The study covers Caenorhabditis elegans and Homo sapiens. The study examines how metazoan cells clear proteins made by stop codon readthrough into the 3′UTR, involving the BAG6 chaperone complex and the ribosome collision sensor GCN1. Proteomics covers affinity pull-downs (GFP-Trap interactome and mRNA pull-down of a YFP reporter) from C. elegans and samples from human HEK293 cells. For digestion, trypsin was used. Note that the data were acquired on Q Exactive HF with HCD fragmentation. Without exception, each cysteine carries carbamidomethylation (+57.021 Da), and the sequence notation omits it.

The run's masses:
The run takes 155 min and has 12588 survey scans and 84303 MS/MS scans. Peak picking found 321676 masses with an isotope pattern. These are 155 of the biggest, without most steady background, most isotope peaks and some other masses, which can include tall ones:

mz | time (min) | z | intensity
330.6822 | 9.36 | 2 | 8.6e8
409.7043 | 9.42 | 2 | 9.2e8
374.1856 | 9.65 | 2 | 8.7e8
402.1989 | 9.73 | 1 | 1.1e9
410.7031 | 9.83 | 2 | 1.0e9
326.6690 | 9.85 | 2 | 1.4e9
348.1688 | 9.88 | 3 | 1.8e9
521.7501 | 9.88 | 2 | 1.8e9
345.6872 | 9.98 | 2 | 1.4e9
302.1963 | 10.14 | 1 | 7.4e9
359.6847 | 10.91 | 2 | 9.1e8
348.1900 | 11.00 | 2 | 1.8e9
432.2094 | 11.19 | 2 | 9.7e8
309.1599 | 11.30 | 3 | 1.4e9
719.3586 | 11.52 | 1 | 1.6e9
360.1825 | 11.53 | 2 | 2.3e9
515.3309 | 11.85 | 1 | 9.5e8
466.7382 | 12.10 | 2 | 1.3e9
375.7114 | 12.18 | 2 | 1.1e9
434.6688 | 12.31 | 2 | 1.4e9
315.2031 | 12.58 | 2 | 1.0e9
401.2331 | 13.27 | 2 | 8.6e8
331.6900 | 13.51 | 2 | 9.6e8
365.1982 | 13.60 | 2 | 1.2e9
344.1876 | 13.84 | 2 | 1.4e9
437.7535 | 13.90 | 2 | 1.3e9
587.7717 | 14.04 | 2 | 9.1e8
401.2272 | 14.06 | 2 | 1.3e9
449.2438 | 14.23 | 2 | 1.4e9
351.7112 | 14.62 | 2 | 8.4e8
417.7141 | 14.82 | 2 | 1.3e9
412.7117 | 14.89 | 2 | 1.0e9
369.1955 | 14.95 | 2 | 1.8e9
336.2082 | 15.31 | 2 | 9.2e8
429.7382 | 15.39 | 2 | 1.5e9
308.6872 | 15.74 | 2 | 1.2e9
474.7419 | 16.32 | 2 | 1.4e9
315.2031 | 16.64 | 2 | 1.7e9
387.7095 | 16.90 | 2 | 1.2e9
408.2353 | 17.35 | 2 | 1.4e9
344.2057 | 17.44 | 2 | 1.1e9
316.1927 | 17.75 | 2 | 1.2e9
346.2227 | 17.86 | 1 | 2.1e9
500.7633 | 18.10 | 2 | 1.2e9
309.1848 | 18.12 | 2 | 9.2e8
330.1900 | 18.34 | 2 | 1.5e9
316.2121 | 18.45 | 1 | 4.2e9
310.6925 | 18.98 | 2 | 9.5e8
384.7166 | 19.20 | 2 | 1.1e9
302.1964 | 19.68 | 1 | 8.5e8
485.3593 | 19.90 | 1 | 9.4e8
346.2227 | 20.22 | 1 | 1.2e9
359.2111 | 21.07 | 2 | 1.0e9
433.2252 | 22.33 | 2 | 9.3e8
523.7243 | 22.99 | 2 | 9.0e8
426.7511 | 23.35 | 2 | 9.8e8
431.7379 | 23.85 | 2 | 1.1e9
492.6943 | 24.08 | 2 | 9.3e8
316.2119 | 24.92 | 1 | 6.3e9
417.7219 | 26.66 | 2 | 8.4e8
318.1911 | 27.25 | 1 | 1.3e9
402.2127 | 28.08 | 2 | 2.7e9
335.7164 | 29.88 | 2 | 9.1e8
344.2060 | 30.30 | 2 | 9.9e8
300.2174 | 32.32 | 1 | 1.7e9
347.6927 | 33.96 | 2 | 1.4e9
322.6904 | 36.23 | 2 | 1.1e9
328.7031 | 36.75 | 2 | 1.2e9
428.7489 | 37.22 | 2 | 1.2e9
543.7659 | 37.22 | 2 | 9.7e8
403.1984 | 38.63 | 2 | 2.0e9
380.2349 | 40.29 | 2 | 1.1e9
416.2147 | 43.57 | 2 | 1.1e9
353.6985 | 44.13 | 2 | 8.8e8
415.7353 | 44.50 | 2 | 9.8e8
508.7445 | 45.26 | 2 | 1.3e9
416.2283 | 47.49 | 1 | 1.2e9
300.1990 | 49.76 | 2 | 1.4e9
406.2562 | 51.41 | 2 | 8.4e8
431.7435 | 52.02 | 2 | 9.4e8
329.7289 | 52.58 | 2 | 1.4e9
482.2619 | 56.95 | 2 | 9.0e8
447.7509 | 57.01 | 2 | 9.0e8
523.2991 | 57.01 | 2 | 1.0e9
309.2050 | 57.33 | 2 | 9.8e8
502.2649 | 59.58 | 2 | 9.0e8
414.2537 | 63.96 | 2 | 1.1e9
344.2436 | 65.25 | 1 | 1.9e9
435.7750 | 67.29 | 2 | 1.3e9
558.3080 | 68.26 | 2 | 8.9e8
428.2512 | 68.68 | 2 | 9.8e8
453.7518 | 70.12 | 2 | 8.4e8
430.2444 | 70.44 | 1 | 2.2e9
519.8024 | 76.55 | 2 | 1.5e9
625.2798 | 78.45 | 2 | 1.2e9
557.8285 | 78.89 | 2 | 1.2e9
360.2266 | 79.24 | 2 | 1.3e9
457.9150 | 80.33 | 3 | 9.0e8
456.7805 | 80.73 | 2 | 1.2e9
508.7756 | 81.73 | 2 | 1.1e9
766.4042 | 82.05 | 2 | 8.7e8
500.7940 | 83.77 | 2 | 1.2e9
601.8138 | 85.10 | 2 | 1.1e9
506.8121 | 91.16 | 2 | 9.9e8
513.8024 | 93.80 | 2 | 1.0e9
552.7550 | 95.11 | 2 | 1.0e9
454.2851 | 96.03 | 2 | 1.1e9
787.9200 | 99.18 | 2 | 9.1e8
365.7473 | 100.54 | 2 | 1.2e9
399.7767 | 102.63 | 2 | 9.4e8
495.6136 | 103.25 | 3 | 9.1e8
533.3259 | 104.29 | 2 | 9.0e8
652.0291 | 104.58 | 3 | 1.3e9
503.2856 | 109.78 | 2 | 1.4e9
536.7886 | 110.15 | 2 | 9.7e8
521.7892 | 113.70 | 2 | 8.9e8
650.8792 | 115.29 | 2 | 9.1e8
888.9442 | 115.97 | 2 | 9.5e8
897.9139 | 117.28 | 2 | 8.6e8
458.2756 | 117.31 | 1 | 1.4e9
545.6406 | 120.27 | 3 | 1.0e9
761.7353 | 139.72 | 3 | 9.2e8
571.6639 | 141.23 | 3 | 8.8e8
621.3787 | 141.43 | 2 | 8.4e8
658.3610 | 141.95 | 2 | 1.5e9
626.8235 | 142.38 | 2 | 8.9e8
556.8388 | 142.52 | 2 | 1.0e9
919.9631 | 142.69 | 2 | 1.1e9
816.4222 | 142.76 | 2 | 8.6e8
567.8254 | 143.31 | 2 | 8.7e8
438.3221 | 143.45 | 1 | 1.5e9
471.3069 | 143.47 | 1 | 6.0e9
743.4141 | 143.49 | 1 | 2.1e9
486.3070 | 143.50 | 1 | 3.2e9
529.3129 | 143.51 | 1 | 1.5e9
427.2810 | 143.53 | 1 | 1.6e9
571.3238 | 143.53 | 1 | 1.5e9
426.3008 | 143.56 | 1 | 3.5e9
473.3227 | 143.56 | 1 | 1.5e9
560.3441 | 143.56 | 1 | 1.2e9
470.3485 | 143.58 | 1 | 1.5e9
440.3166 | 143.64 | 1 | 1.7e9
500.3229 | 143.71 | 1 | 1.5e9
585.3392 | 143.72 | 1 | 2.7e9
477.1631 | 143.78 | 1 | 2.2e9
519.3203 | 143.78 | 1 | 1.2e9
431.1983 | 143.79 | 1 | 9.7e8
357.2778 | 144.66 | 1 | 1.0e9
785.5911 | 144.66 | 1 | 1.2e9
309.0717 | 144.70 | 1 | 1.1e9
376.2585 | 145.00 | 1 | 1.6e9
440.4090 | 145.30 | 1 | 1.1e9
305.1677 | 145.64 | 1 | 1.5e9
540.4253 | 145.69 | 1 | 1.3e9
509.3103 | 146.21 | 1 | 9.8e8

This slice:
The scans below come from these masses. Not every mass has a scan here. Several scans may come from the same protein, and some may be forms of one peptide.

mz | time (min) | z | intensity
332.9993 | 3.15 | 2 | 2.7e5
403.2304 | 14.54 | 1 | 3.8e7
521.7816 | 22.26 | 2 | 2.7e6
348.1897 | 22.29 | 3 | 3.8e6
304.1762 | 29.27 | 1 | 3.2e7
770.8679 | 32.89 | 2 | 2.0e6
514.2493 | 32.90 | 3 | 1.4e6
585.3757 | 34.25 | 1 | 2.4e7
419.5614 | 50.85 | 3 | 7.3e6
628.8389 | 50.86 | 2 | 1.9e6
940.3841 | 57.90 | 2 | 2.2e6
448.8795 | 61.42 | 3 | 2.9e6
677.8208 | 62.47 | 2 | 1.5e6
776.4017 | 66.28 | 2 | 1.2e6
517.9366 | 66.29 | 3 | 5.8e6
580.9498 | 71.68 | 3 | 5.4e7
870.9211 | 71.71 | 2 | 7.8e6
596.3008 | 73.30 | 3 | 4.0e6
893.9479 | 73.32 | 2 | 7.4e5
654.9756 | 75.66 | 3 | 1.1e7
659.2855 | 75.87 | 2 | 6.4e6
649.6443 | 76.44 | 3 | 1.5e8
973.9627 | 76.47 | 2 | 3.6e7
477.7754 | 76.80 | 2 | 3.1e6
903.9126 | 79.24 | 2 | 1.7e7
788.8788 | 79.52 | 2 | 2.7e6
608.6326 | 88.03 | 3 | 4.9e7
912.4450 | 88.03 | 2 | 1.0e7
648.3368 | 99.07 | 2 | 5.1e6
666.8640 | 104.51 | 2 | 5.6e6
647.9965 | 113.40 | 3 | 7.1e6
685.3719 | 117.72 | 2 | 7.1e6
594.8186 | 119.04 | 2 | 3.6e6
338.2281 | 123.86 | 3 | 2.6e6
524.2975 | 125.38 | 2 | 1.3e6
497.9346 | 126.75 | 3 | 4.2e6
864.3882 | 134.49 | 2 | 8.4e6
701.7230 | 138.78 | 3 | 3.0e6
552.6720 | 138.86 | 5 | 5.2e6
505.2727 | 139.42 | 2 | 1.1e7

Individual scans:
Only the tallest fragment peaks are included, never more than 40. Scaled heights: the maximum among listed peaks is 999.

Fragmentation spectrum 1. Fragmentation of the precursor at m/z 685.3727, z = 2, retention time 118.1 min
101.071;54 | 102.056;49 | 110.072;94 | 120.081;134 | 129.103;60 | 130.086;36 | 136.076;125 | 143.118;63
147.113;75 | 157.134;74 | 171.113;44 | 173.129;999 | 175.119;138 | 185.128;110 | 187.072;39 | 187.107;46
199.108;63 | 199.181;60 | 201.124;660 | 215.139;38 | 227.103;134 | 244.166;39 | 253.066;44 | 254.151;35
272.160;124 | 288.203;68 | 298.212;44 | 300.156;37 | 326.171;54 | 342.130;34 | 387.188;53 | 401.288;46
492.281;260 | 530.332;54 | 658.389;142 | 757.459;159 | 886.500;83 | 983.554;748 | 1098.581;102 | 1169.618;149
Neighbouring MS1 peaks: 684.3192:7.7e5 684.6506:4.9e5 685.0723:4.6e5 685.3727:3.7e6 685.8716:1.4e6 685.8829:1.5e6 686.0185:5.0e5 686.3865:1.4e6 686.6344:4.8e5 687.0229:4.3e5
Peptide: SLADPEVQEILR [99%]
Peaks accounted for: a2 = 173.129, y8 = 983.554, b2 = 201.124, y8(2+) = 492.281, y6 = 757.459, y10 = 1169.618, y5 = 658.389, y1 = 175.119, int(PE) = 227.103, b3 = 272.160, int(LA) = 185.128, y9 = 1098.581, y7 = 886.500, int(LA-CO) = 157.134, y2 = 288.203, int(PE-CO) = 199.108, immonium Q = 101.071, int(PEV) = 326.171, y4 = 530.332, b4 = 387.188, immonium E = 102.056, y3 = 401.288, int(AD) = 187.072, a3 = 244.166, int(LAD) = 300.156, b3-H2O = 254.151, int(DPE) = 342.130

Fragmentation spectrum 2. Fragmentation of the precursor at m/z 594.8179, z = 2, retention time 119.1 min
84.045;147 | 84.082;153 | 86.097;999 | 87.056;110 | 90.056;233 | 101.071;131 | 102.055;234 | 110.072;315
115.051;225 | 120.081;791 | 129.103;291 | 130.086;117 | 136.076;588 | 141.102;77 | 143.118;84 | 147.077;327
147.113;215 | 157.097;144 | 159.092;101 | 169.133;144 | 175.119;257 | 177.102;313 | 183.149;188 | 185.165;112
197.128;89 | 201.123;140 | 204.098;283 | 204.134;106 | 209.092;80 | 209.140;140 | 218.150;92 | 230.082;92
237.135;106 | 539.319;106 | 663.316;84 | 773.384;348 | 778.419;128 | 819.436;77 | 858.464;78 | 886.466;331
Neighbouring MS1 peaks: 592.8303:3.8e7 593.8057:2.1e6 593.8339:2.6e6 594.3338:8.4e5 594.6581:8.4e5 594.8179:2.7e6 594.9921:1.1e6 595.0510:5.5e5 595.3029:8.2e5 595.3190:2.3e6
Peptide: KPDIDGFLVGGA [80%]
Peaks accounted for: immonium L/I = 86.097, immonium F = 120.081, b7 = 773.384, b8 = 886.466, y2 = 147.077, y3 = 204.098, y1 = 90.056, immonium K-NH3 = 84.082

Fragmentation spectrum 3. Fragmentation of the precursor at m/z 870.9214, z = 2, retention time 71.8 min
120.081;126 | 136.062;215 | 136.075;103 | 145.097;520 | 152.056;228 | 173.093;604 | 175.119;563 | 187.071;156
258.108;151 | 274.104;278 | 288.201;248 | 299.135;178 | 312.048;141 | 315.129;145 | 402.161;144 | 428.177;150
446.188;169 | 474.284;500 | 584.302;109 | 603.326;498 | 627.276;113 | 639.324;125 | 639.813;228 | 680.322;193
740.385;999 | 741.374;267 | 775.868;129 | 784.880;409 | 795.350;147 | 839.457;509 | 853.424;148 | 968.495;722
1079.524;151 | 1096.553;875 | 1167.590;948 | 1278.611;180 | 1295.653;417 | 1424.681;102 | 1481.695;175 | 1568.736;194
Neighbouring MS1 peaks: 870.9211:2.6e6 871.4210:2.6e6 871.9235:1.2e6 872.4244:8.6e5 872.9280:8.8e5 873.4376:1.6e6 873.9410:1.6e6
Peptide: TASGEQAQEVHEWIR [99%]
Peaks accounted for: y5 = 740.385, y9 = 1167.590, y8 = 1096.553, y7 = 968.495, b2 = 173.093, y1 = 175.119, a2 = 145.097, y6 = 839.457, y3 = 474.284, y4 = 603.326, y10 = 1295.653, y13(2+) = 784.880, int(SGE) = 274.104, y2 = 288.201, y10-NH3(2+) = 639.813, y13 = 1568.736, y10-NH3 = 1278.611, b4-H2O = 299.135, y12 = 1481.695, b5 = 446.188, int(GE) = 187.071, int(EQ) = 258.108, y8-NH3 = 1079.524, b5-H2O = 428.177, int(GEQ) = 315.129, int(SGEQ) = 402.161, y13-H2O(2+) = 775.868, y10-H2O(2+) = 639.324, b7-H2O = 627.276, y9(2+) = 584.302, y11 = 1424.681

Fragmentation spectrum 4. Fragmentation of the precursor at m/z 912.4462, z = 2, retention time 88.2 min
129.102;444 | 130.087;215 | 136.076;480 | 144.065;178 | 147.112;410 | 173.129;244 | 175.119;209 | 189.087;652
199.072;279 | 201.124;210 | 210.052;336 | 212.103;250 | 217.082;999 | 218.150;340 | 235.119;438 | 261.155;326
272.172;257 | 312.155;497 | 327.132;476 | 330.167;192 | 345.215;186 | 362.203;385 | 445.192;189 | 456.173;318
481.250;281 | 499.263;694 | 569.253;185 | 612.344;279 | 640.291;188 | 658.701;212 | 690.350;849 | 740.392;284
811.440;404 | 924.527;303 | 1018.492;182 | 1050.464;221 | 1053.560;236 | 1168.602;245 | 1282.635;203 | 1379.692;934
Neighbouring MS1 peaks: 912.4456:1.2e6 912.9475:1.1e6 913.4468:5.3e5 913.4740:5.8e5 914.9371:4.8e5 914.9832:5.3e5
Peptide: DTLDPNDELAQIHTNK [99%]
Peaks accounted for: b2 = 217.082, y12 = 1379.692, y12(2+) = 690.350, y4 = 499.263, a2 = 189.087, b3-H2O = 312.155, int(DPN) = 327.132, y1-H2O = 129.102, y1 = 147.112, y7 = 811.440, y3 = 362.203, y2 = 261.155, int(PNDE) = 456.173, y8 = 924.527, y4-H2O = 481.250, y5 = 612.344, b2-H2O = 199.072, int(PN) = 212.103, y10 = 1168.602, y9 = 1053.560, y1-NH3 = 130.087, y11 = 1282.635, b3 = 330.167, b4 = 445.192, int(PNDELA) = 640.291, int(PNDEL) = 569.253

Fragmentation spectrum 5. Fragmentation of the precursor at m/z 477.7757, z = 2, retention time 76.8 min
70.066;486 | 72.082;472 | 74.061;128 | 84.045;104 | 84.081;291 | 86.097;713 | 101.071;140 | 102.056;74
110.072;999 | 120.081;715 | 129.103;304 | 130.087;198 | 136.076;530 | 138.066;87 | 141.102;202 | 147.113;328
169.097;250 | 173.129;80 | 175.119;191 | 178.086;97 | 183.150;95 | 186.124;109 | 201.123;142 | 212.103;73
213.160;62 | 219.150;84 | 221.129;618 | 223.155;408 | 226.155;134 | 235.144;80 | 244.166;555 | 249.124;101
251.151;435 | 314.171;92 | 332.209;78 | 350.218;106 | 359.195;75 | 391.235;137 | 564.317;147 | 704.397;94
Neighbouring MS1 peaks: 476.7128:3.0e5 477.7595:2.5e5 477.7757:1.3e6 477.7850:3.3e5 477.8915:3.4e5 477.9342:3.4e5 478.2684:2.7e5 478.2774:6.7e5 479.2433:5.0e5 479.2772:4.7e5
Peptide: HLVVDFPK [99%]
Peaks accounted for: immonium H = 110.072, immonium F = 120.081, immonium L/I = 86.097, y2 = 244.166, immonium P = 70.066, immonium V = 72.082, b2 = 251.151, a2 = 223.155, y1 = 147.113, y1-H2O = 129.103, immonium K-NH3 = 84.081, y1-NH3 = 130.087, b5 = 564.317, y3 = 391.235, y2-H2O = 226.155, b3 = 350.218, y6 = 704.397, int(VVD) = 314.171, b3-H2O = 332.209, int(LV) = 213.160

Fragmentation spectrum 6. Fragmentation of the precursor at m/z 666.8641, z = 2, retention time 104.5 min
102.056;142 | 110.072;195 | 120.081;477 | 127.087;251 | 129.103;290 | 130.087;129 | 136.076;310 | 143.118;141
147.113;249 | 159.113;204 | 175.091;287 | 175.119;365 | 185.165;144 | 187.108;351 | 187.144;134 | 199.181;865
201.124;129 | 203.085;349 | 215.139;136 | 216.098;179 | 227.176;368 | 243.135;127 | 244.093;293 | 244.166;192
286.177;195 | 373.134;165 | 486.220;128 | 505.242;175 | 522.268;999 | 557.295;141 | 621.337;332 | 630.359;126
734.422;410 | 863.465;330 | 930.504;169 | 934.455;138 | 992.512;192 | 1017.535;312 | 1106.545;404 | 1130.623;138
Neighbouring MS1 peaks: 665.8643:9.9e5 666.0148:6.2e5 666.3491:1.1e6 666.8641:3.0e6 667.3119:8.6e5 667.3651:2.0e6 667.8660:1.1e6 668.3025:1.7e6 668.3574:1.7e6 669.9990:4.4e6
Peptide: LLNEELVPSYR [99%]
Peaks accounted for: y4 = 522.268, a2 = 199.181, y6 = 734.422, y9 = 1106.545, b2 = 227.176, y1 = 175.119, y5 = 621.337, y7 = 863.465, immonium Y = 136.076, int(NE) = 244.093, y8 = 992.512, int(NE-CO) = 216.098, y4-NH3 = 505.242, int(NEE) = 373.134, immonium E = 102.056, int(EL-CO) = 215.139, int(LNEE) = 486.220, int(EL) = 243.135
Probably co-isolated: AMLSSNVQDLVR [z=2] - b2 = 203.085, y5 = 630.359, y8 = 930.504, y9 = 1017.535, y10 = 1130.623

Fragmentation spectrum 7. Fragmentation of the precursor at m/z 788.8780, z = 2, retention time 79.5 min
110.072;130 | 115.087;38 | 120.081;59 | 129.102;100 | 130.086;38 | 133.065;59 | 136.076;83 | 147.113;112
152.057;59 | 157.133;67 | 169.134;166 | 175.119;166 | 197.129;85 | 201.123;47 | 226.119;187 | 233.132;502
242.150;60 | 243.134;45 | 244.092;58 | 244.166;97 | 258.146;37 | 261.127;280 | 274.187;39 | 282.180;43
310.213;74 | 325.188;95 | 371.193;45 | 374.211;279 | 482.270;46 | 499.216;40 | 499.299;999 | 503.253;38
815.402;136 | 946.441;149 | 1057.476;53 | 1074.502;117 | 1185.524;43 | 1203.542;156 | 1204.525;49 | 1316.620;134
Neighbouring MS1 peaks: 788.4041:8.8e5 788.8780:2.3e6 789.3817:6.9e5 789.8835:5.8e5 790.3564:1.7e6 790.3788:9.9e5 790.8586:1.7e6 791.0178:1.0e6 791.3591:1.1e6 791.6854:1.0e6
Peptide: M(ox)ILEQMSNDPGAVR [99%]
Peaks accounted for: y5 = 499.299, a2 = 233.132, b2 = 261.127, b3 = 374.211, int(PGA) = 226.119, y1 = 175.119, y11 = 1203.542, y9 = 946.441, y8 = 815.402, y12 = 1316.620, y10 = 1074.502, int(PGAV) = 325.188, b2-CH4SO = 197.129, b3-CH4SO = 310.213, y10-NH3 = 1057.476, y5-NH3 = 482.270, int(LE) = 243.134, int(LEQ) = 371.193, y11-H2O = 1185.524, y2 = 274.187, b4 = 503.253

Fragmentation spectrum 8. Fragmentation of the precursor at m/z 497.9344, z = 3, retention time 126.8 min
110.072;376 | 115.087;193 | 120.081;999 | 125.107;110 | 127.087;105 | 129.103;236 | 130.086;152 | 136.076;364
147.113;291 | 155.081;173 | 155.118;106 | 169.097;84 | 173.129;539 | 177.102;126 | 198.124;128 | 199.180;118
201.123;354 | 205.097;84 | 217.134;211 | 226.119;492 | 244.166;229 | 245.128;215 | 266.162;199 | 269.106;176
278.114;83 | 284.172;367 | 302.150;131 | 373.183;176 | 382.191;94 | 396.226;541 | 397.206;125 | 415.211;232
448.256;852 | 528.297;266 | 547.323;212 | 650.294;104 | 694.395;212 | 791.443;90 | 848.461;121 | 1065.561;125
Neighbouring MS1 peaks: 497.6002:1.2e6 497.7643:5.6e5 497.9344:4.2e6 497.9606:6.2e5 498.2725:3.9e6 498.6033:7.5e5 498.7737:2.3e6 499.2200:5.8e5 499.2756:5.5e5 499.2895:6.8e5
Peptide: no peptide assigned

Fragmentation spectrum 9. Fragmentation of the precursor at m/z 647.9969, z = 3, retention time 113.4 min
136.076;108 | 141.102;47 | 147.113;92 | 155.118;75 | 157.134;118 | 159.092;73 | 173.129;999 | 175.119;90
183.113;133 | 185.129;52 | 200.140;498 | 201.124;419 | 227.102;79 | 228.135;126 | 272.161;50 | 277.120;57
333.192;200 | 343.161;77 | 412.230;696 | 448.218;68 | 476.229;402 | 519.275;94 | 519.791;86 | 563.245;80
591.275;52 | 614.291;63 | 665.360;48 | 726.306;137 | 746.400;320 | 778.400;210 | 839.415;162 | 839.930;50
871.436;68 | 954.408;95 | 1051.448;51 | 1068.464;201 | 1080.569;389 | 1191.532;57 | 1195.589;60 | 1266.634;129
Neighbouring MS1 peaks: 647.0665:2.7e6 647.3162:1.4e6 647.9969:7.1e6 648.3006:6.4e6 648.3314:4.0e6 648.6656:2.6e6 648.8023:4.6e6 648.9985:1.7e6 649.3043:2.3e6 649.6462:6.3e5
Relative to scan 1, the neutral mass is about 572.24 Da heavier. The peaks in common include that scan's b2, b3 and y1. Moved by the same mass, divided by the ion's charge: that scan's y8(2+) to 778.400 (y13(2+) here).
Peptide: SLADPEVQEILRDPGM(ox)R [90%]
Peaks accounted for: a2 = 173.129, y4-CH4SO = 412.230, b2 = 201.124, y4 = 476.229, y13-CH4SO(2+) = 746.400, y13(2+) = 778.400, b2-H2O = 183.113, y1 = 175.119, y15(2+) = 871.436, b3 = 272.161

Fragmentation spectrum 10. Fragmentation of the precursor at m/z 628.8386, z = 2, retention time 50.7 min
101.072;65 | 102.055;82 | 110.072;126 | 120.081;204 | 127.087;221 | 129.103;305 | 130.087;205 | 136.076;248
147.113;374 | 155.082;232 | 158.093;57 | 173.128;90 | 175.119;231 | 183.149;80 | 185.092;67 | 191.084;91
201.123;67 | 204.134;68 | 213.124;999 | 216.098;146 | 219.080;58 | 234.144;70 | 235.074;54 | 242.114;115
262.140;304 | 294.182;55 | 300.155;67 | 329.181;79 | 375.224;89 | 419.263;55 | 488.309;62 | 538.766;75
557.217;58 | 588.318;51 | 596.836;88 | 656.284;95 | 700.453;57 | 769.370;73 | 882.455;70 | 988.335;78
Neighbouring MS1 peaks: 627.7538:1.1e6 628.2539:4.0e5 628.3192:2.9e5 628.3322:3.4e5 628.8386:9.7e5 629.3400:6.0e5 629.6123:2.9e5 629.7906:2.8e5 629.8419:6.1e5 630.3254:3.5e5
Peptide: M(ox)ANSHVILIDK [99%]
Peaks accounted for: y1 = 147.113, y1-H2O = 129.103, y2 = 262.140, b2-CH4SO = 155.082, y1-NH3 = 130.087, immonium H = 110.072, b6 = 656.284, a2 = 191.084, y3 = 375.224, p-CH4SO(2+) = 596.836, b7 = 769.370, b8 = 882.455, y4 = 488.309, b5 = 557.217, b2 = 219.080, y6 = 700.453, y7(2+) = 419.263

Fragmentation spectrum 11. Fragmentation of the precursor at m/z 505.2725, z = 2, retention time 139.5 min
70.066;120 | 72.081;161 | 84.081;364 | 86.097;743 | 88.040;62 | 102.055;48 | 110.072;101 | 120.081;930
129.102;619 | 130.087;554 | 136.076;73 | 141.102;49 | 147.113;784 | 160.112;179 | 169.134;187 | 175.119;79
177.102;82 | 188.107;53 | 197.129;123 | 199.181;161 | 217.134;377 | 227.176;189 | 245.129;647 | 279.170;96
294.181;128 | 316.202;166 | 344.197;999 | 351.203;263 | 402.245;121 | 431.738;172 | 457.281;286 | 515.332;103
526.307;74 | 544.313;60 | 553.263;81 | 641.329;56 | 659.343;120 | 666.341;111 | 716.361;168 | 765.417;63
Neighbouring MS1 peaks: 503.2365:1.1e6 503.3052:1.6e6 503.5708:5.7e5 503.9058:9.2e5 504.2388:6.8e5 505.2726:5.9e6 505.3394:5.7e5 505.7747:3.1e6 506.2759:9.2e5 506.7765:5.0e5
Peptide: not identified

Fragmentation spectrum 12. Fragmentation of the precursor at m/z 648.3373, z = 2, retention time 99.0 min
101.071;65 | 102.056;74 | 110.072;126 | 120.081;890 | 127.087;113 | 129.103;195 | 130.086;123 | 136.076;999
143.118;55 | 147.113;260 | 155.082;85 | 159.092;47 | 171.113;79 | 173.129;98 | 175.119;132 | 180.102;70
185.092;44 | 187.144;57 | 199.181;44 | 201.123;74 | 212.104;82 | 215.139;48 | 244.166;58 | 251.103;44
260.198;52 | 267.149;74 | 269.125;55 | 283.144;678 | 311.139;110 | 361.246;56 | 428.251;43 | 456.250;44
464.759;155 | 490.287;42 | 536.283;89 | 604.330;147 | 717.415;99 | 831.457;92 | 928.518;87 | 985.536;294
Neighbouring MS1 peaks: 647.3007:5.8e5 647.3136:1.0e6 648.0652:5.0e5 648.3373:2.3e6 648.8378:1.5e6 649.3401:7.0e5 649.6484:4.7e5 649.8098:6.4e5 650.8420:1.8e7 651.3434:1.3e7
Peptide: YFGPNLNETIK [99%]
Peaks accounted for: immonium Y = 136.076, immonium F = 120.081, a2 = 283.144, y9 = 985.536, y1 = 147.113, y1-H2O = 129.103, y8(2+) = 464.759, y5 = 604.330, y1-NH3 = 130.086, int(GP-CO) = 127.087, b2 = 311.139, y6 = 717.415, y7 = 831.457, y8 = 928.518, int(GP) = 155.082, int(PN) = 212.104, immonium E = 102.056, int(TI-CO) = 187.144, y3 = 361.246, int(GPN) = 269.125, y2 = 260.198, int(TI) = 215.139, y8-NH3(2+) = 456.250, y4 = 490.287

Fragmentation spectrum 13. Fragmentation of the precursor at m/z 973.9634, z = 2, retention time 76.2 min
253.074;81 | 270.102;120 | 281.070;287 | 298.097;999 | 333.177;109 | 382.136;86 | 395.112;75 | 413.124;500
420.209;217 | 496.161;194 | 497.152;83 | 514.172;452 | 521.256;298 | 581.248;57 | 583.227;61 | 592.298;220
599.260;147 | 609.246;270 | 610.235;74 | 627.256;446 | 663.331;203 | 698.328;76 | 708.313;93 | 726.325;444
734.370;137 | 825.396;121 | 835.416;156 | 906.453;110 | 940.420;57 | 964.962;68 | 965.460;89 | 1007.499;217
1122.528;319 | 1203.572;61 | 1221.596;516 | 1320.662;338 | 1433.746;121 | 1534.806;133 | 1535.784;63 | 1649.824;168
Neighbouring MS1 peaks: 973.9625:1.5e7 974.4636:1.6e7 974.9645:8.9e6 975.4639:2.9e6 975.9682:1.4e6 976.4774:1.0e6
Peptide: CHDTLVVDTATAAATSGEK [99%]
Peaks accounted for: b2 = 298.097, y13 = 1221.596, b3 = 413.124, b4 = 514.172, b5 = 627.256, b6 = 726.325, y14 = 1320.662, y12 = 1122.528, y5 = 521.256, b5-H2O = 609.246, y6 = 592.298, y4 = 420.209, y11 = 1007.499, y7 = 663.331, b4-H2O = 496.161, y17 = 1649.824, y9 = 835.416, a5 = 599.260, y8 = 734.370, y16 = 1534.806, b7 = 825.396, y15 = 1433.746, a2 = 270.102, y10 = 906.453, y3 = 333.177, b6-H2O = 708.313, p-H2O(2+) iso1 = 965.460, a6 = 698.328, b3-H2O = 395.112, p-H2O(2+) = 964.962, b8 = 940.420

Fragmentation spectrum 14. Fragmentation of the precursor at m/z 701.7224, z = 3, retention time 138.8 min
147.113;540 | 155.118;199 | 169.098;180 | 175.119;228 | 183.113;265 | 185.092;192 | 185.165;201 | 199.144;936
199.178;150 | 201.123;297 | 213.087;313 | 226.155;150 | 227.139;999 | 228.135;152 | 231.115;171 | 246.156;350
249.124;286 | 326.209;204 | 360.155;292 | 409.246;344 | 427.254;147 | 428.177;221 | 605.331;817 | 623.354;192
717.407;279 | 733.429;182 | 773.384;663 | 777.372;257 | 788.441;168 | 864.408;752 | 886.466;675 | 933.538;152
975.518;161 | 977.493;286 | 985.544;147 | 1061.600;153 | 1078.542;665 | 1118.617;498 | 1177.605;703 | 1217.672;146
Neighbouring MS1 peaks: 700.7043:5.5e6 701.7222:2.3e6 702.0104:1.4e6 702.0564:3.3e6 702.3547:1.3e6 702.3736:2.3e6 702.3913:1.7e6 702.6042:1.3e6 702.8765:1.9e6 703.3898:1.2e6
Peptide: KPDIDGFLVGGASLKPDFVK [90%]
Peaks accounted for: y5 = 605.331, b8 = 886.466, b7 = 773.384, y1 = 147.113, y11 = 1118.617, int(PDF) = 360.155, y6 = 733.429, y10 = 1061.600, y8 = 933.538, b2 = 226.155, b9 = 985.544

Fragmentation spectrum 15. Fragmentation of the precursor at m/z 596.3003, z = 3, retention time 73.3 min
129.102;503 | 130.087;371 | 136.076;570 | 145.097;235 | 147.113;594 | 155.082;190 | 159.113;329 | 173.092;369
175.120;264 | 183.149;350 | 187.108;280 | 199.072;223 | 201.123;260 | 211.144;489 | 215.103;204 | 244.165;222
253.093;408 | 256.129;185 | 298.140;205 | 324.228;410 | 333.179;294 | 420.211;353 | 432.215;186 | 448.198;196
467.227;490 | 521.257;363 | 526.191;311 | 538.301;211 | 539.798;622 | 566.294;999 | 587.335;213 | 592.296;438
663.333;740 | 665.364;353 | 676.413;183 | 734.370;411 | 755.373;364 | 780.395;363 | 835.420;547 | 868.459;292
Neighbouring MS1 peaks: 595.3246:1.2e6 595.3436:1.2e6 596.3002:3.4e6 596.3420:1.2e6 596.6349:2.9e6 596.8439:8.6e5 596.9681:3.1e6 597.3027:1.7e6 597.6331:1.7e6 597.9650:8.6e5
Against scan 13, the neutral mass is about 160.03 Da lighter. Recurring here: scan 13's y3, y4, y5, y6, y7, y8 and y9. Moved by the same mass: that scan's b3 to 253.093 (b2 here), b5 to 467.227 (b4 here), b6 to 566.294 (b5 here), b7 to 665.364 (b6 here), b8 to 780.395 (b7 here).
Peptide: HDTLVVDTATAAATSGEK [99%]
Peaks accounted for: b5 = 566.294, y7 = 663.333, y1 = 147.113, y9 = 835.420, y1-H2O = 129.102, b4 = 467.227, y6 = 592.296, y8 = 734.370, b2 = 253.093, y1-NH3 = 130.087, int(TA) = 173.092, y5 = 521.257, b7 = 780.395, y4 = 420.211, b6 = 665.364, y3 = 333.179, int(VD-CO) = 187.108, int(TA-CO) = 145.097, a5 = 538.301, int(VD) = 215.103, int(TA-H2O) = 155.082, b8-H2O(2+) = 432.215

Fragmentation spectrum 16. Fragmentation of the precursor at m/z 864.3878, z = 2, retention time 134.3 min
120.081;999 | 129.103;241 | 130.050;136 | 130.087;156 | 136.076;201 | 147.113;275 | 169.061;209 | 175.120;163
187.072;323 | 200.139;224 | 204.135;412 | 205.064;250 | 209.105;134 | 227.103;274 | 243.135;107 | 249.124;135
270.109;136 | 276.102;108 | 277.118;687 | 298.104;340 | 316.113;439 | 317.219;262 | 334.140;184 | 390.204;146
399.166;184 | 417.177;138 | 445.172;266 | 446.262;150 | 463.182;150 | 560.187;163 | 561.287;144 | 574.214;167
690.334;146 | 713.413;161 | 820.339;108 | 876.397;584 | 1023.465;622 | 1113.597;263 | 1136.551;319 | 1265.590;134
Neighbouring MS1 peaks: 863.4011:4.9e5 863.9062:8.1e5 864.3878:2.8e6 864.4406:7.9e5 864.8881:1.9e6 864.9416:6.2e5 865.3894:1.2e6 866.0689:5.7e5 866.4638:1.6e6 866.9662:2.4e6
Peptide: EGEFELFGEEDEIGK [99%]
Peaks accounted for: immonium F = 120.081, int(EF) = 277.118, y9 = 1023.465, y8 = 876.397, b3 = 316.113, y2 = 204.135, b3-H2O = 298.104, b2 = 187.072, y10 = 1136.551, y1 = 147.113, b4-H2O = 445.172, y3 = 317.219, y1-H2O = 129.103, b2-H2O = 169.061, int(GEF) = 334.140, b5-H2O = 574.214, y1-NH3 = 130.087, y4 = 446.262, b4 = 463.182, int(FEL) = 390.204, y6 = 690.334, y5 = 561.287, int(EF-CO) = 249.124, y11 = 1265.590, int(EL) = 243.135

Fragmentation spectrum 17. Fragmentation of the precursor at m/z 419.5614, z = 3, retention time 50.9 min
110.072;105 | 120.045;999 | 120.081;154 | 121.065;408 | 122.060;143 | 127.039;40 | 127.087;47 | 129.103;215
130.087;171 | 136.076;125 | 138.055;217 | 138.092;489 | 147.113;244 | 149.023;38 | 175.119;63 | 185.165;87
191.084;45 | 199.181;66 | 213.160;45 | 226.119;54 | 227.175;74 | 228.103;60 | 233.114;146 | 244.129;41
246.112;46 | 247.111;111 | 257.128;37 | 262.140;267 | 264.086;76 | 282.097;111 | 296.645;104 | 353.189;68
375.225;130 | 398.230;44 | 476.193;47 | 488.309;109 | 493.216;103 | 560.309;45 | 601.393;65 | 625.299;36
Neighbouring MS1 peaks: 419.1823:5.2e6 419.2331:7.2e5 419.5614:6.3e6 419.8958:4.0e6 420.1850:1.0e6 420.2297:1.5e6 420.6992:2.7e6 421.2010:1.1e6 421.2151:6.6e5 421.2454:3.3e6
Same neutral mass as scan 10, in a different charge state and at about the same time. Recurring here: scan 10's y1, y2, y3 and y4.
Peptide: M(ox)ANSHVILIDK [99%]
Peaks accounted for: y2 = 262.140, y1 = 147.113, y1-H2O = 129.103, y1-NH3 = 130.087, y3 = 375.225, y4 = 488.309, immonium H = 110.072, b5-CH4SO = 493.216, y5 = 601.393, a2 = 191.084, p-CH4SO(3+) = 398.230, y2-H2O = 244.129

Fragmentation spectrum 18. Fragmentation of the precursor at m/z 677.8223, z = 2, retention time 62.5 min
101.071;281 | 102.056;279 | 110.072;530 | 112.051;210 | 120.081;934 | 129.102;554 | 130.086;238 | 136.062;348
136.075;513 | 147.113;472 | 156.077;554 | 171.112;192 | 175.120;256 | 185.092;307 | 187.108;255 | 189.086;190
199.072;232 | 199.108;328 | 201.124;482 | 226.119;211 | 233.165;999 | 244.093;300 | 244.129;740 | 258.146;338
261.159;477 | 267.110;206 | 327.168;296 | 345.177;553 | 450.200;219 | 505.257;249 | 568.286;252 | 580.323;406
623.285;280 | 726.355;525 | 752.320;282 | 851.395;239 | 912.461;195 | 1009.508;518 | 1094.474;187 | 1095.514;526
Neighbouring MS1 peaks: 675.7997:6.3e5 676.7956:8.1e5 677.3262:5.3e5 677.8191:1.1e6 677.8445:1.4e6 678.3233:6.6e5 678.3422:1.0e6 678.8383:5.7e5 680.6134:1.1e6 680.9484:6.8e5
Peptide: LFNEVEGTCTGK [90%]
Peaks accounted for: a2 = 233.165, immonium F = 120.081, y1-H2O = 129.102, b2 = 261.159, y1 = 147.113, y7 = 752.320, y6 = 623.285, immonium E = 102.056, y2-NH3 = 187.108, y8 = 851.395, y1-NH3 = 130.086, y10 = 1094.474

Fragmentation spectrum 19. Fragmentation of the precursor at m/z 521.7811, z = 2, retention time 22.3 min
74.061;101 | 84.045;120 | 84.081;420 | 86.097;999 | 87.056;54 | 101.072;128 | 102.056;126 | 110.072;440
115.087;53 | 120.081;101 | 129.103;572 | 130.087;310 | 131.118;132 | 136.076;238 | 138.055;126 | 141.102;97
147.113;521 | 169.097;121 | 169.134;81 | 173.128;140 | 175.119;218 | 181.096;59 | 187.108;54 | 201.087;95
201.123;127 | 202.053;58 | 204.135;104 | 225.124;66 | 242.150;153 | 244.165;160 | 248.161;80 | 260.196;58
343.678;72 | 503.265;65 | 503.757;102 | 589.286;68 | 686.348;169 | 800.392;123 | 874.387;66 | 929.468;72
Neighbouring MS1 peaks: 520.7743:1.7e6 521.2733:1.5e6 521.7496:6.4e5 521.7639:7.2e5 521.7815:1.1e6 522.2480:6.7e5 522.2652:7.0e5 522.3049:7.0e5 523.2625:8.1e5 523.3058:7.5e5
Peptide: LSDQLTHTK [98%]
Peaks accounted for: immonium L/I = 86.097, y1-H2O = 129.103, y1 = 147.113, immonium H = 110.072, immonium K-NH3 = 84.081, y1-NH3 = 130.087, a2 = 173.128, immonium Q = 101.072, b2 = 201.123, immonium Q-NH3 = 84.045, immonium T = 74.061, y2 = 248.161, y8 = 929.468

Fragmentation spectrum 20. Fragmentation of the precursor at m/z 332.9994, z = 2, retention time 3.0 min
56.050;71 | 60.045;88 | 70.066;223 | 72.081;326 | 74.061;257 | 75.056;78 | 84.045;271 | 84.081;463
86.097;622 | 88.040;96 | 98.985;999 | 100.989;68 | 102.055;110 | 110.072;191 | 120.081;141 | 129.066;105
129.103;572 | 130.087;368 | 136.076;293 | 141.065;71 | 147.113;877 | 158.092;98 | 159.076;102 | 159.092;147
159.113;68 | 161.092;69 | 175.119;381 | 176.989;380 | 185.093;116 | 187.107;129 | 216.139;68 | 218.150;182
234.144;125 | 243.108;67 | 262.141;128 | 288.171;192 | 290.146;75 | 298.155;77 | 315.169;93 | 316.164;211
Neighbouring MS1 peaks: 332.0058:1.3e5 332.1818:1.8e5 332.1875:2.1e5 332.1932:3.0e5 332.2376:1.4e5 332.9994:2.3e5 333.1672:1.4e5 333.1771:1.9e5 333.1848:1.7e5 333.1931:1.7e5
Peptide: no peptide assigned

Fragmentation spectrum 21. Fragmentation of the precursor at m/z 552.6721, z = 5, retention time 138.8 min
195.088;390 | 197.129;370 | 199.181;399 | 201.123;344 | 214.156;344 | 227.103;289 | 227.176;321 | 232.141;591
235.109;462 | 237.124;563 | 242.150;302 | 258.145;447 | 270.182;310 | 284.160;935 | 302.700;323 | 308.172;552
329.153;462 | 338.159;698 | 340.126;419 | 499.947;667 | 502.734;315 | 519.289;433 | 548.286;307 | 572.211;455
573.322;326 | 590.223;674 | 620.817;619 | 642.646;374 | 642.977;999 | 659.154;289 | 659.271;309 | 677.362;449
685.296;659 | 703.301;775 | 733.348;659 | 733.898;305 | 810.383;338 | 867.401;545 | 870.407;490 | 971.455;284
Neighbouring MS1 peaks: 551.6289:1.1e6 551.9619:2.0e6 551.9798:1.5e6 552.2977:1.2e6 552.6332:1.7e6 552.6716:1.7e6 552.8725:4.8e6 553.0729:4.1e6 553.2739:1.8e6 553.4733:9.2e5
Peptide: YSHDSIIQIGHLVYEHGFDCLQK [90%]
Peaks accounted for: b6 = 703.301, b5 = 590.223, b6-H2O = 685.296, int(IGH) = 308.172, y7 = 867.401, b5-H2O = 572.211, y2-NH3 = 258.145, int(SHD) = 340.126, y6 = 810.383, y8(2+) = 502.734, y4 = 548.286

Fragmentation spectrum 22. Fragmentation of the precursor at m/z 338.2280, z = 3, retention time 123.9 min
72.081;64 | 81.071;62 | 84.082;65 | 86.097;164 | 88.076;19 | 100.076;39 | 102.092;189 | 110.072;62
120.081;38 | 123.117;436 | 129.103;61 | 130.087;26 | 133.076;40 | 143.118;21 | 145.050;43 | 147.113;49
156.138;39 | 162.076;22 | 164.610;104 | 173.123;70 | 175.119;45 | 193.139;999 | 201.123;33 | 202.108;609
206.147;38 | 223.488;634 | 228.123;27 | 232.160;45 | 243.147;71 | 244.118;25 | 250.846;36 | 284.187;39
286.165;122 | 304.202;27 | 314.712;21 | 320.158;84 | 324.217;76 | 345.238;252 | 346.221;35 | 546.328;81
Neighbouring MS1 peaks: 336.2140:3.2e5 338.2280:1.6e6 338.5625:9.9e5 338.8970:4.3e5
Peptide: none found

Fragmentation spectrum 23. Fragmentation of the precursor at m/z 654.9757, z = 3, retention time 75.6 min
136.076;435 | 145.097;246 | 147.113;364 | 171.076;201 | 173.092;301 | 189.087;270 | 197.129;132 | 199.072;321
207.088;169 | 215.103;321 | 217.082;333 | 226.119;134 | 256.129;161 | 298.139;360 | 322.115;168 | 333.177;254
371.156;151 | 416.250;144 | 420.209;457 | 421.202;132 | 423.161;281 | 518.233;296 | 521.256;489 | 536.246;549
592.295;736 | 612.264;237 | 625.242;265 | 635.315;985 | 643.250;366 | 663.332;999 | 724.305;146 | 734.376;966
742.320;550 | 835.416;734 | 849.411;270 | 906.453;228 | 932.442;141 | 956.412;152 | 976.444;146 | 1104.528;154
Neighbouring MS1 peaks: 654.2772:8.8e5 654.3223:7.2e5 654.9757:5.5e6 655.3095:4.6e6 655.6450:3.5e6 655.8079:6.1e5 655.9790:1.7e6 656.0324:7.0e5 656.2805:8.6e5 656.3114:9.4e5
Compared with scan 13, this peptide measures about 15.99 Da heavier. Shared peaks include that scan's y3, y4, y5, y6, y7, y8, y9 and y10. Moved by the same mass: that scan's b5 to 643.250, b6 to 742.320, b8 to 956.412.
Peptide: CH(ox)DTLVVDTATAAATSGEK [70%]
Peaks accounted for: y7 = 663.332, y8 = 734.376, y6 = 592.295, y9 = 835.416, b6 = 742.320, y5 = 521.256, y4 = 420.209, b5 = 643.250, y1 = 147.113, int(DT) = 217.082, int(VD) = 215.103, int(DT-H2O) = 199.072, int(TA) = 173.092, int(TS) = 189.087, b5-H2O = 625.242, y3 = 333.177, int(TA-CO) = 145.097, y10 = 906.453, int(TS-H2O) = 171.076, y12-H2O = 1104.528, b8 = 956.412, b6-H2O = 724.305, b7(2+) = 421.202

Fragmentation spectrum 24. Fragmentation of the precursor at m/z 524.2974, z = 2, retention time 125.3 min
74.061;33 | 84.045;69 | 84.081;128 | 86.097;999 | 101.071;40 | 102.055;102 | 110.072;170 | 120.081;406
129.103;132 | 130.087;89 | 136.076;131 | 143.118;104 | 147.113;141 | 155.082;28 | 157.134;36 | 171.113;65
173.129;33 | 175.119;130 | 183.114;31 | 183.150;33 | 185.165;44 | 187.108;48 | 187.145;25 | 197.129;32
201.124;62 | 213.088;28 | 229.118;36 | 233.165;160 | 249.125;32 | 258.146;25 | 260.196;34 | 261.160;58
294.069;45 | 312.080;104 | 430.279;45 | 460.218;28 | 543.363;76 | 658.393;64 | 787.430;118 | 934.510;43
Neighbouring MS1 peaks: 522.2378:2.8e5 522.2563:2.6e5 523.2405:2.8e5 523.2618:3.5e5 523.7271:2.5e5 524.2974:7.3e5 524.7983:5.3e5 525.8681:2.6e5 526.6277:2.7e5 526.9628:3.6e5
Peptide: LFEDLAALR [99%]
Peaks accounted for: immonium L/I = 86.097, immonium F = 120.081, a2 = 233.165, y1 = 175.119, y7 = 787.430, immonium E = 102.055, y5 = 543.363, immonium E-H2O = 84.045, y6 = 658.393, int(DL-CO) = 201.124, b2 = 261.160, y4 = 430.279, y8 = 934.510, int(DL) = 229.118

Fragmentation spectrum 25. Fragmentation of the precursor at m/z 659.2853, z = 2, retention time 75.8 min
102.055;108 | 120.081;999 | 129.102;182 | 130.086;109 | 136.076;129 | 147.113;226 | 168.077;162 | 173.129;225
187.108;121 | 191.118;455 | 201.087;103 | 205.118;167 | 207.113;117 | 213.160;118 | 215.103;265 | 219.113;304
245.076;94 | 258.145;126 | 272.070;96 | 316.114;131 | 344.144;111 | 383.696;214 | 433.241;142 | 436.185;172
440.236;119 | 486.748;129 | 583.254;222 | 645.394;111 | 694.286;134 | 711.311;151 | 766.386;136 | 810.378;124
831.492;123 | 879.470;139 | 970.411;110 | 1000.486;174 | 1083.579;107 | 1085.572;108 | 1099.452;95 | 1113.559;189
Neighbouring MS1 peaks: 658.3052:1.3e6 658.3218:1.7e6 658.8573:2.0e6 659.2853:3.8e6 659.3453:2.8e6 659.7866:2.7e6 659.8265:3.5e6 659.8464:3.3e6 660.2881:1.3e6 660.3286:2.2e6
Peptide: FAECVQFCEK [99%]
Peaks accounted for: immonium F = 120.081, a2 = 191.118, b2 = 219.113, y1 = 147.113, y4 = 583.254, y1-H2O = 129.102, y3 = 436.185, y5 = 711.311, y5-NH3 = 694.286, y2-H2O = 258.145, y6 = 810.378, y7 = 970.411, y1-NH3 = 130.086, immonium E = 102.055, int(AE) = 201.087, y8 = 1099.452
Probably co-isolated: VDEAASVLVSAQK [z=2] - b2 = 215.103, b3 = 344.144, y4 = 433.241, y6 = 645.394, y8 = 831.492

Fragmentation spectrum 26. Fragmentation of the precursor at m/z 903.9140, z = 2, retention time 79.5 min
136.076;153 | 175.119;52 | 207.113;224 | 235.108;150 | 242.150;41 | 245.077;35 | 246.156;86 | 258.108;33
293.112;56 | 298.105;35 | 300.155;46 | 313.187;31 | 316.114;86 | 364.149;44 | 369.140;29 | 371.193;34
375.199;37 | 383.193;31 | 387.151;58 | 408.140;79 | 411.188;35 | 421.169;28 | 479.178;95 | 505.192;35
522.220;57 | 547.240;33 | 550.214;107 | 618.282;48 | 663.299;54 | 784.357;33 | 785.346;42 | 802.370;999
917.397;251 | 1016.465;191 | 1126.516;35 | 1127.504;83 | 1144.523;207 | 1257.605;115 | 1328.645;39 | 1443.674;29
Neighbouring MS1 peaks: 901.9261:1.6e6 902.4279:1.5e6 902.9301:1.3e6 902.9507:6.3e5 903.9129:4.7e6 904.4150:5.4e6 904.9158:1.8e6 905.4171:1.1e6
Peptide: AYEDALQVDPSNEEAR [99%]
Peaks accounted for: y7 = 802.370, y8 = 917.397, a2 = 207.113, y10 = 1144.523, y9 = 1016.465, immonium Y = 136.076, b2 = 235.108, y11 = 1257.605, b5 = 550.214, b4 = 479.178, int(EDA) = 316.114, y2 = 246.156, y10-NH3 = 1127.504, int(YED) = 408.140, a5 = 522.220, int(YE) = 293.112, b6 = 663.299, y1 = 175.119, y5 = 618.282, int(DAL) = 300.155, b3 = 364.149, y7-NH3 = 785.346, int(LQ) = 242.150, y12 = 1328.645, y3 = 375.199, int(ED) = 245.077, int(EDA-H2O) = 298.105, y10-H2O = 1126.516, y7-H2O = 784.357, int(ALQ) = 313.187, y13 = 1443.674

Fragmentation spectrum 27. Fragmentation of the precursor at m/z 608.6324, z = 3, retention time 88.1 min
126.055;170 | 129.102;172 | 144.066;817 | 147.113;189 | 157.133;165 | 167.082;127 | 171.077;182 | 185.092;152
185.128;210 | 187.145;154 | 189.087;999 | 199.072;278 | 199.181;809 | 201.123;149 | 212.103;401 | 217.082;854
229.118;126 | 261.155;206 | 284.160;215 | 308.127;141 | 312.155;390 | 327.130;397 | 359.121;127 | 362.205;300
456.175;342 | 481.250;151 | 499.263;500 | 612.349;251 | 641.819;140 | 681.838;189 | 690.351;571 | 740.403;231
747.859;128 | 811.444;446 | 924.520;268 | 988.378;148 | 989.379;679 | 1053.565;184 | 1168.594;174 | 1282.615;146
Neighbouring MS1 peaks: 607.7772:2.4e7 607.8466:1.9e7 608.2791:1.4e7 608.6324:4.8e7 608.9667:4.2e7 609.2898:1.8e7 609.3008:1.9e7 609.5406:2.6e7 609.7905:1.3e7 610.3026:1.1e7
Same neutral mass as scan 4, at another charge and at about the same time. Shared peaks include that scan's y4, y5, y7, y8, y9, y10, y11 and y12(2+).
Peptide: DTLDPNDELAQIHTNK [99%]
Peaks accounted for: a2 = 189.087, b2 = 217.082, y12(2+) = 690.351, y4 = 499.263, y7 = 811.444, int(PN) = 212.103, int(DPN) = 327.130, b3-H2O = 312.155, int(PNDE) = 456.175, y3 = 362.205, b2-H2O = 199.072, y8 = 924.520, y5 = 612.349, y6 = 740.403, int(LA) = 185.128, y2 = 261.155, y12-NH3(2+) = 681.838, y1 = 147.113, y9 = 1053.565, y10 = 1168.594, y1-H2O = 129.102, int(LA-CO) = 157.133, y4-H2O = 481.250, int(LD-CO) = 201.123, y11 = 1282.615, y11(2+) = 641.819, y13(2+) = 747.859, int(NDE) = 359.121, int(LD) = 229.118

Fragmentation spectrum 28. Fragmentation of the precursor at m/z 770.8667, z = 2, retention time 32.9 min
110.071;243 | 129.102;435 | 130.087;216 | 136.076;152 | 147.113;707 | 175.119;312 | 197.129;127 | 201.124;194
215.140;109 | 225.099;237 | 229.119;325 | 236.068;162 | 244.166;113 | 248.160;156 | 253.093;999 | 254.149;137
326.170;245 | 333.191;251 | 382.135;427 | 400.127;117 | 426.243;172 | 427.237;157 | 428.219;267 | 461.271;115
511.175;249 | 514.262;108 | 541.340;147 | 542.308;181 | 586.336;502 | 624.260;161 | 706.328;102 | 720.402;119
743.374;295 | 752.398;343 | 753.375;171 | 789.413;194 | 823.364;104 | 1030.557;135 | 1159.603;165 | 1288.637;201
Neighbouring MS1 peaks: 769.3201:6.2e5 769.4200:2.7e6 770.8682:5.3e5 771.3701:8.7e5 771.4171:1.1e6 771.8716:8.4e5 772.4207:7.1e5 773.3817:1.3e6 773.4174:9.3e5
Peptide: DHEELQAQENTVK [99%]
Peaks accounted for: b2 = 253.093, y1 = 147.113, y1-H2O = 129.102, b3 = 382.135, b4 = 511.175, immonium H = 110.071, a2 = 225.099, y1-NH3 = 130.087, y11 = 1288.637, y7 = 789.413, int(TV) = 201.124, y10 = 1159.603, b5 = 624.260, y9 = 1030.557, y4 = 461.271, b7 = 823.364

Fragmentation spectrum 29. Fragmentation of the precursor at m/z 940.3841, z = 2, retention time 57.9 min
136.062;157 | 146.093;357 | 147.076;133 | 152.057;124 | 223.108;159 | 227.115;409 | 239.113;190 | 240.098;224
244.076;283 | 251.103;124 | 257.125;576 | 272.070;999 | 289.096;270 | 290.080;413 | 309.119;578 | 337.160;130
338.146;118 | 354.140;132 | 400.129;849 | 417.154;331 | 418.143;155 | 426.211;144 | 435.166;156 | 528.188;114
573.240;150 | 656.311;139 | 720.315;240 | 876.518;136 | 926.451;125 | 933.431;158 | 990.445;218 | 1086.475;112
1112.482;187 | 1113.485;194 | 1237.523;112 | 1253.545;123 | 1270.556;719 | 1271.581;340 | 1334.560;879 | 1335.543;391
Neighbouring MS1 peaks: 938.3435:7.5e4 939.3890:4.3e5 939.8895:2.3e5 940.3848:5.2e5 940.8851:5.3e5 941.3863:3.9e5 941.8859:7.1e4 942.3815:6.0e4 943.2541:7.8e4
Peptide: ECQQPSCGGGVFM(ox)AQHA [99%]
Peaks accounted for: b2-H2O = 272.070, y13 = 1334.560, b3-H2O = 400.129, int(QQ) = 257.125, b2 = 290.080, y2 = 227.115, int(CQQ) = 417.154, int(CQ) = 289.096, y6 = 720.315, y10 = 990.445, y9 = 933.431, b3 = 418.143, y5 = 573.240, y4 = 426.211, y3-H2O = 337.160, y10-CH4SO = 926.451, y3-NH3 = 338.146, b4-H2O = 528.188, y11-CH4SO = 1086.475, y12 = 1237.523

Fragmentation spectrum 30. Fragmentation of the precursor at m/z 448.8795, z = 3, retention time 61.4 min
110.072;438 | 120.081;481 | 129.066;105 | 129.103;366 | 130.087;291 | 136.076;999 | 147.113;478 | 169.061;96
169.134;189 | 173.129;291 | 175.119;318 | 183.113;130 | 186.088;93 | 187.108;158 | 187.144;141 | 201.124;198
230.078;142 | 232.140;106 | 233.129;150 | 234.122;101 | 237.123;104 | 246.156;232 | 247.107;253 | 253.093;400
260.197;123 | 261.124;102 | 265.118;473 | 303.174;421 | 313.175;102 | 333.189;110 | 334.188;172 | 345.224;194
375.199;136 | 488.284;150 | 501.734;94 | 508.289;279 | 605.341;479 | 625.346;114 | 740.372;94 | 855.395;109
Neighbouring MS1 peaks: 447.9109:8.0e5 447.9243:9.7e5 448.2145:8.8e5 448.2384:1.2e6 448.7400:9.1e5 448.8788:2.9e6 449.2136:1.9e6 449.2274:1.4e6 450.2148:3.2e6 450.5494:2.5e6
Peptide: LDNFDDHLEAR [99%]
Peaks accounted for: immonium F = 120.081, immonium H = 110.072, y1 = 175.119, y2 = 246.156, a2 = 201.124, y4 = 488.284, y3 = 375.199, y5 = 625.346, y7 = 855.395, y5(2+) = 313.175, y8(2+) = 501.734, y6 = 740.372

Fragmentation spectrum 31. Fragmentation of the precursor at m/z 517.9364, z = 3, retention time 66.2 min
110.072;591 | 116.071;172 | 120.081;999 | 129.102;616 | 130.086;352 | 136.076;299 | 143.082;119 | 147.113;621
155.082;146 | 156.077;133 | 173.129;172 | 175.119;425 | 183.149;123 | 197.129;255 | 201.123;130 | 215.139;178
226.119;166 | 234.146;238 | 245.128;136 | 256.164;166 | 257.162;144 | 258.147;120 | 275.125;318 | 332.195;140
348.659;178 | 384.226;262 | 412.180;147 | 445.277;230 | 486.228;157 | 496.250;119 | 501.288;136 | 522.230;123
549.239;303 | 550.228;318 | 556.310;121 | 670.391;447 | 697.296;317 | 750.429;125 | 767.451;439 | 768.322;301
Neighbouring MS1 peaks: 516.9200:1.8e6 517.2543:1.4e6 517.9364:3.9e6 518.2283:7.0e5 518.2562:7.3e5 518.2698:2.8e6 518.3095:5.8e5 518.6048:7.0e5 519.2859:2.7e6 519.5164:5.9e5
Peptide: QATEHFAPPQLGQK [90%]
Peaks accounted for: immonium F = 120.081, y1 = 147.113, y1-H2O = 129.102, immonium H = 110.072, y6 = 670.391, y7 = 767.451, y1-NH3 = 130.086, b5-H2O(2+) = 275.125, b5-NH3 = 550.228, b6-NH3 = 697.296, b5-H2O = 549.239, b7-NH3 = 768.322, y7(2+) = 384.226, y4 = 445.277, b6-H2O(2+) = 348.659, int(PQ) = 226.119, b4-H2O = 412.180, y2-H2O = 257.162, y3 = 332.195, y7-NH3 = 750.429, y5-NH3 = 556.310, y2-NH3 = 258.147

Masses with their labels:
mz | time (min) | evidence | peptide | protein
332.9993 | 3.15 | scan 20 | unlabelled | -
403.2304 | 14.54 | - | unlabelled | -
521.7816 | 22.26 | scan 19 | LSDQLTHTK | npp-21
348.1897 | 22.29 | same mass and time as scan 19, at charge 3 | LSDQLTHTK | npp-21
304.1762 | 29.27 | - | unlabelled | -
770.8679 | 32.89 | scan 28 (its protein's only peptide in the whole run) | DHEELQAQENTVK | riok-2 (rests on one peptide)
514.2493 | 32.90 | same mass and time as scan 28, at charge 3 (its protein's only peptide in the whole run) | DHEELQAQENTVK | riok-2 (rests on one peptide)
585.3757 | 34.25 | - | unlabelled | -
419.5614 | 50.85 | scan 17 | M(ox)ANSHVILIDK | ttr-17
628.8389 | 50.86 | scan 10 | M(ox)ANSHVILIDK | ttr-17
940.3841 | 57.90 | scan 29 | ECQQPSCGGGVFM(ox)AQHA | rps-27A
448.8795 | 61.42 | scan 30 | LDNFDDHLEAR | DUF4105 domain-containing protein (O44923)
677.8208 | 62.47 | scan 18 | LFNEVEGTCTGK | rpb-7
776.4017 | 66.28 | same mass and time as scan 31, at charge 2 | QATEHFAPPQLGQK | mrpl-47
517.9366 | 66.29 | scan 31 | QATEHFAPPQLGQK | mrpl-47
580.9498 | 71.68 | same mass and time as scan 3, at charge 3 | TASGEQAQEVHEWIR | tpi-1
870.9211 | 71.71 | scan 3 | TASGEQAQEVHEWIR | tpi-1
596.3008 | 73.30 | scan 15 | HDTLVVDTATAAATSGEK | rps-27A
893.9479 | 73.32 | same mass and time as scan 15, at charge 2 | HDTLVVDTATAAATSGEK | rps-27A
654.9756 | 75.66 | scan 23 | CH(ox)DTLVVDTATAAATSGEK (uncertain) | rps-27A, if the peptide is right
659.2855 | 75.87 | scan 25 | FAECVQFCEK | sti-1
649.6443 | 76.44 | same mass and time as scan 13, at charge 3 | CHDTLVVDTATAAATSGEK | rps-27A
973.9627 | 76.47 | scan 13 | CHDTLVVDTATAAATSGEK | rps-27A
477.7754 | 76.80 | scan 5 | HLVVDFPK | tol-1
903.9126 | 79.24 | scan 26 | AYEDALQVDPSNEEAR | sti-1
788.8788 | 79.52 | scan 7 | M(ox)ILEQMSNDPGAVR | sti-1
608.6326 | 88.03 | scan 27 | DTLDPNDELAQIHTNK | ttr-17
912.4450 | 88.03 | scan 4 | DTLDPNDELAQIHTNK | ttr-17
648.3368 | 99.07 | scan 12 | YFGPNLNETIK | rpb-7
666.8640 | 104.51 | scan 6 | LLNEELVPSYR | DUF4105 domain-containing protein (O44923)
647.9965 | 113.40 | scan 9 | SLADPEVQEILRDPGM(ox)R | sti-1
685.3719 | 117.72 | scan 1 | SLADPEVQEILR | sti-1
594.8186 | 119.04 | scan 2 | KPDIDGFLVGGA (uncertain) | tpi-1, if the peptide is right
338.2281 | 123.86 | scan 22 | unlabelled | -
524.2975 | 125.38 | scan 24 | LFEDLAALR | tol-1
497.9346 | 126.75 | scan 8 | unlabelled | -
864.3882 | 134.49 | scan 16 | EGEFELFGEEDEIGK | ttr-17
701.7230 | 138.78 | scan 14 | KPDIDGFLVGGASLKPDFVK | tpi-1
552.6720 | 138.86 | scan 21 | YSHDSIIQIGHLVYEHGFDCLQK | DUF19 domain-containing protein (Q93778)
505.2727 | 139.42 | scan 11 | unlabelled | -

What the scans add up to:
- Scans 1, 7, 9, 25 and 26: 5 peptides of Stress-induced-phosphoprotein 1 (sti-1, O16259). These scans cover residues 55-64, 230-245 and 266-296 of its 320 residues.
- Scans 3 and 14: 2 peptides of Triosephosphate isomerase (tpi-1, Q10657). These scans cover residues 174-188 and 222-241 of its 247 residues. Scan 2 may belong here too.
- Scans 4, 10, 16, 17 and 27: 3 peptides of Transthyretin-like family protein (ttr-17, Q9XWL1). These scans cover residues 37-78 of its 131 residues.
- Scans 5 and 24: 2 peptides of TIR domain-containing protein (tol-1, Q9N5Z3). These scans cover residues 113-121 and 927-934 of its 1221 residues.
- Scans 6 and 30: 2 peptides of DUF4105 domain-containing protein (CELE_W10G11.19, O44923). These scans cover residues 217-227 and 251-261 of its 508 residues.
- Scans 12 and 18: 2 peptides of DNA-directed RNA polymerase II subunit RPB7 (rpb-7, Q9N3C9). These scans cover residues 40-50 and 53-64 of its 197 residues.
- Scans 13, 15 and 29: 3 peptides of Ubiquitin-like protein 1-ribosomal protein eS31 fusion protein (rps-27A, P37165). These scans cover residues 114-130 and 138-156 of its 163 residues. Scan 23 may belong here too.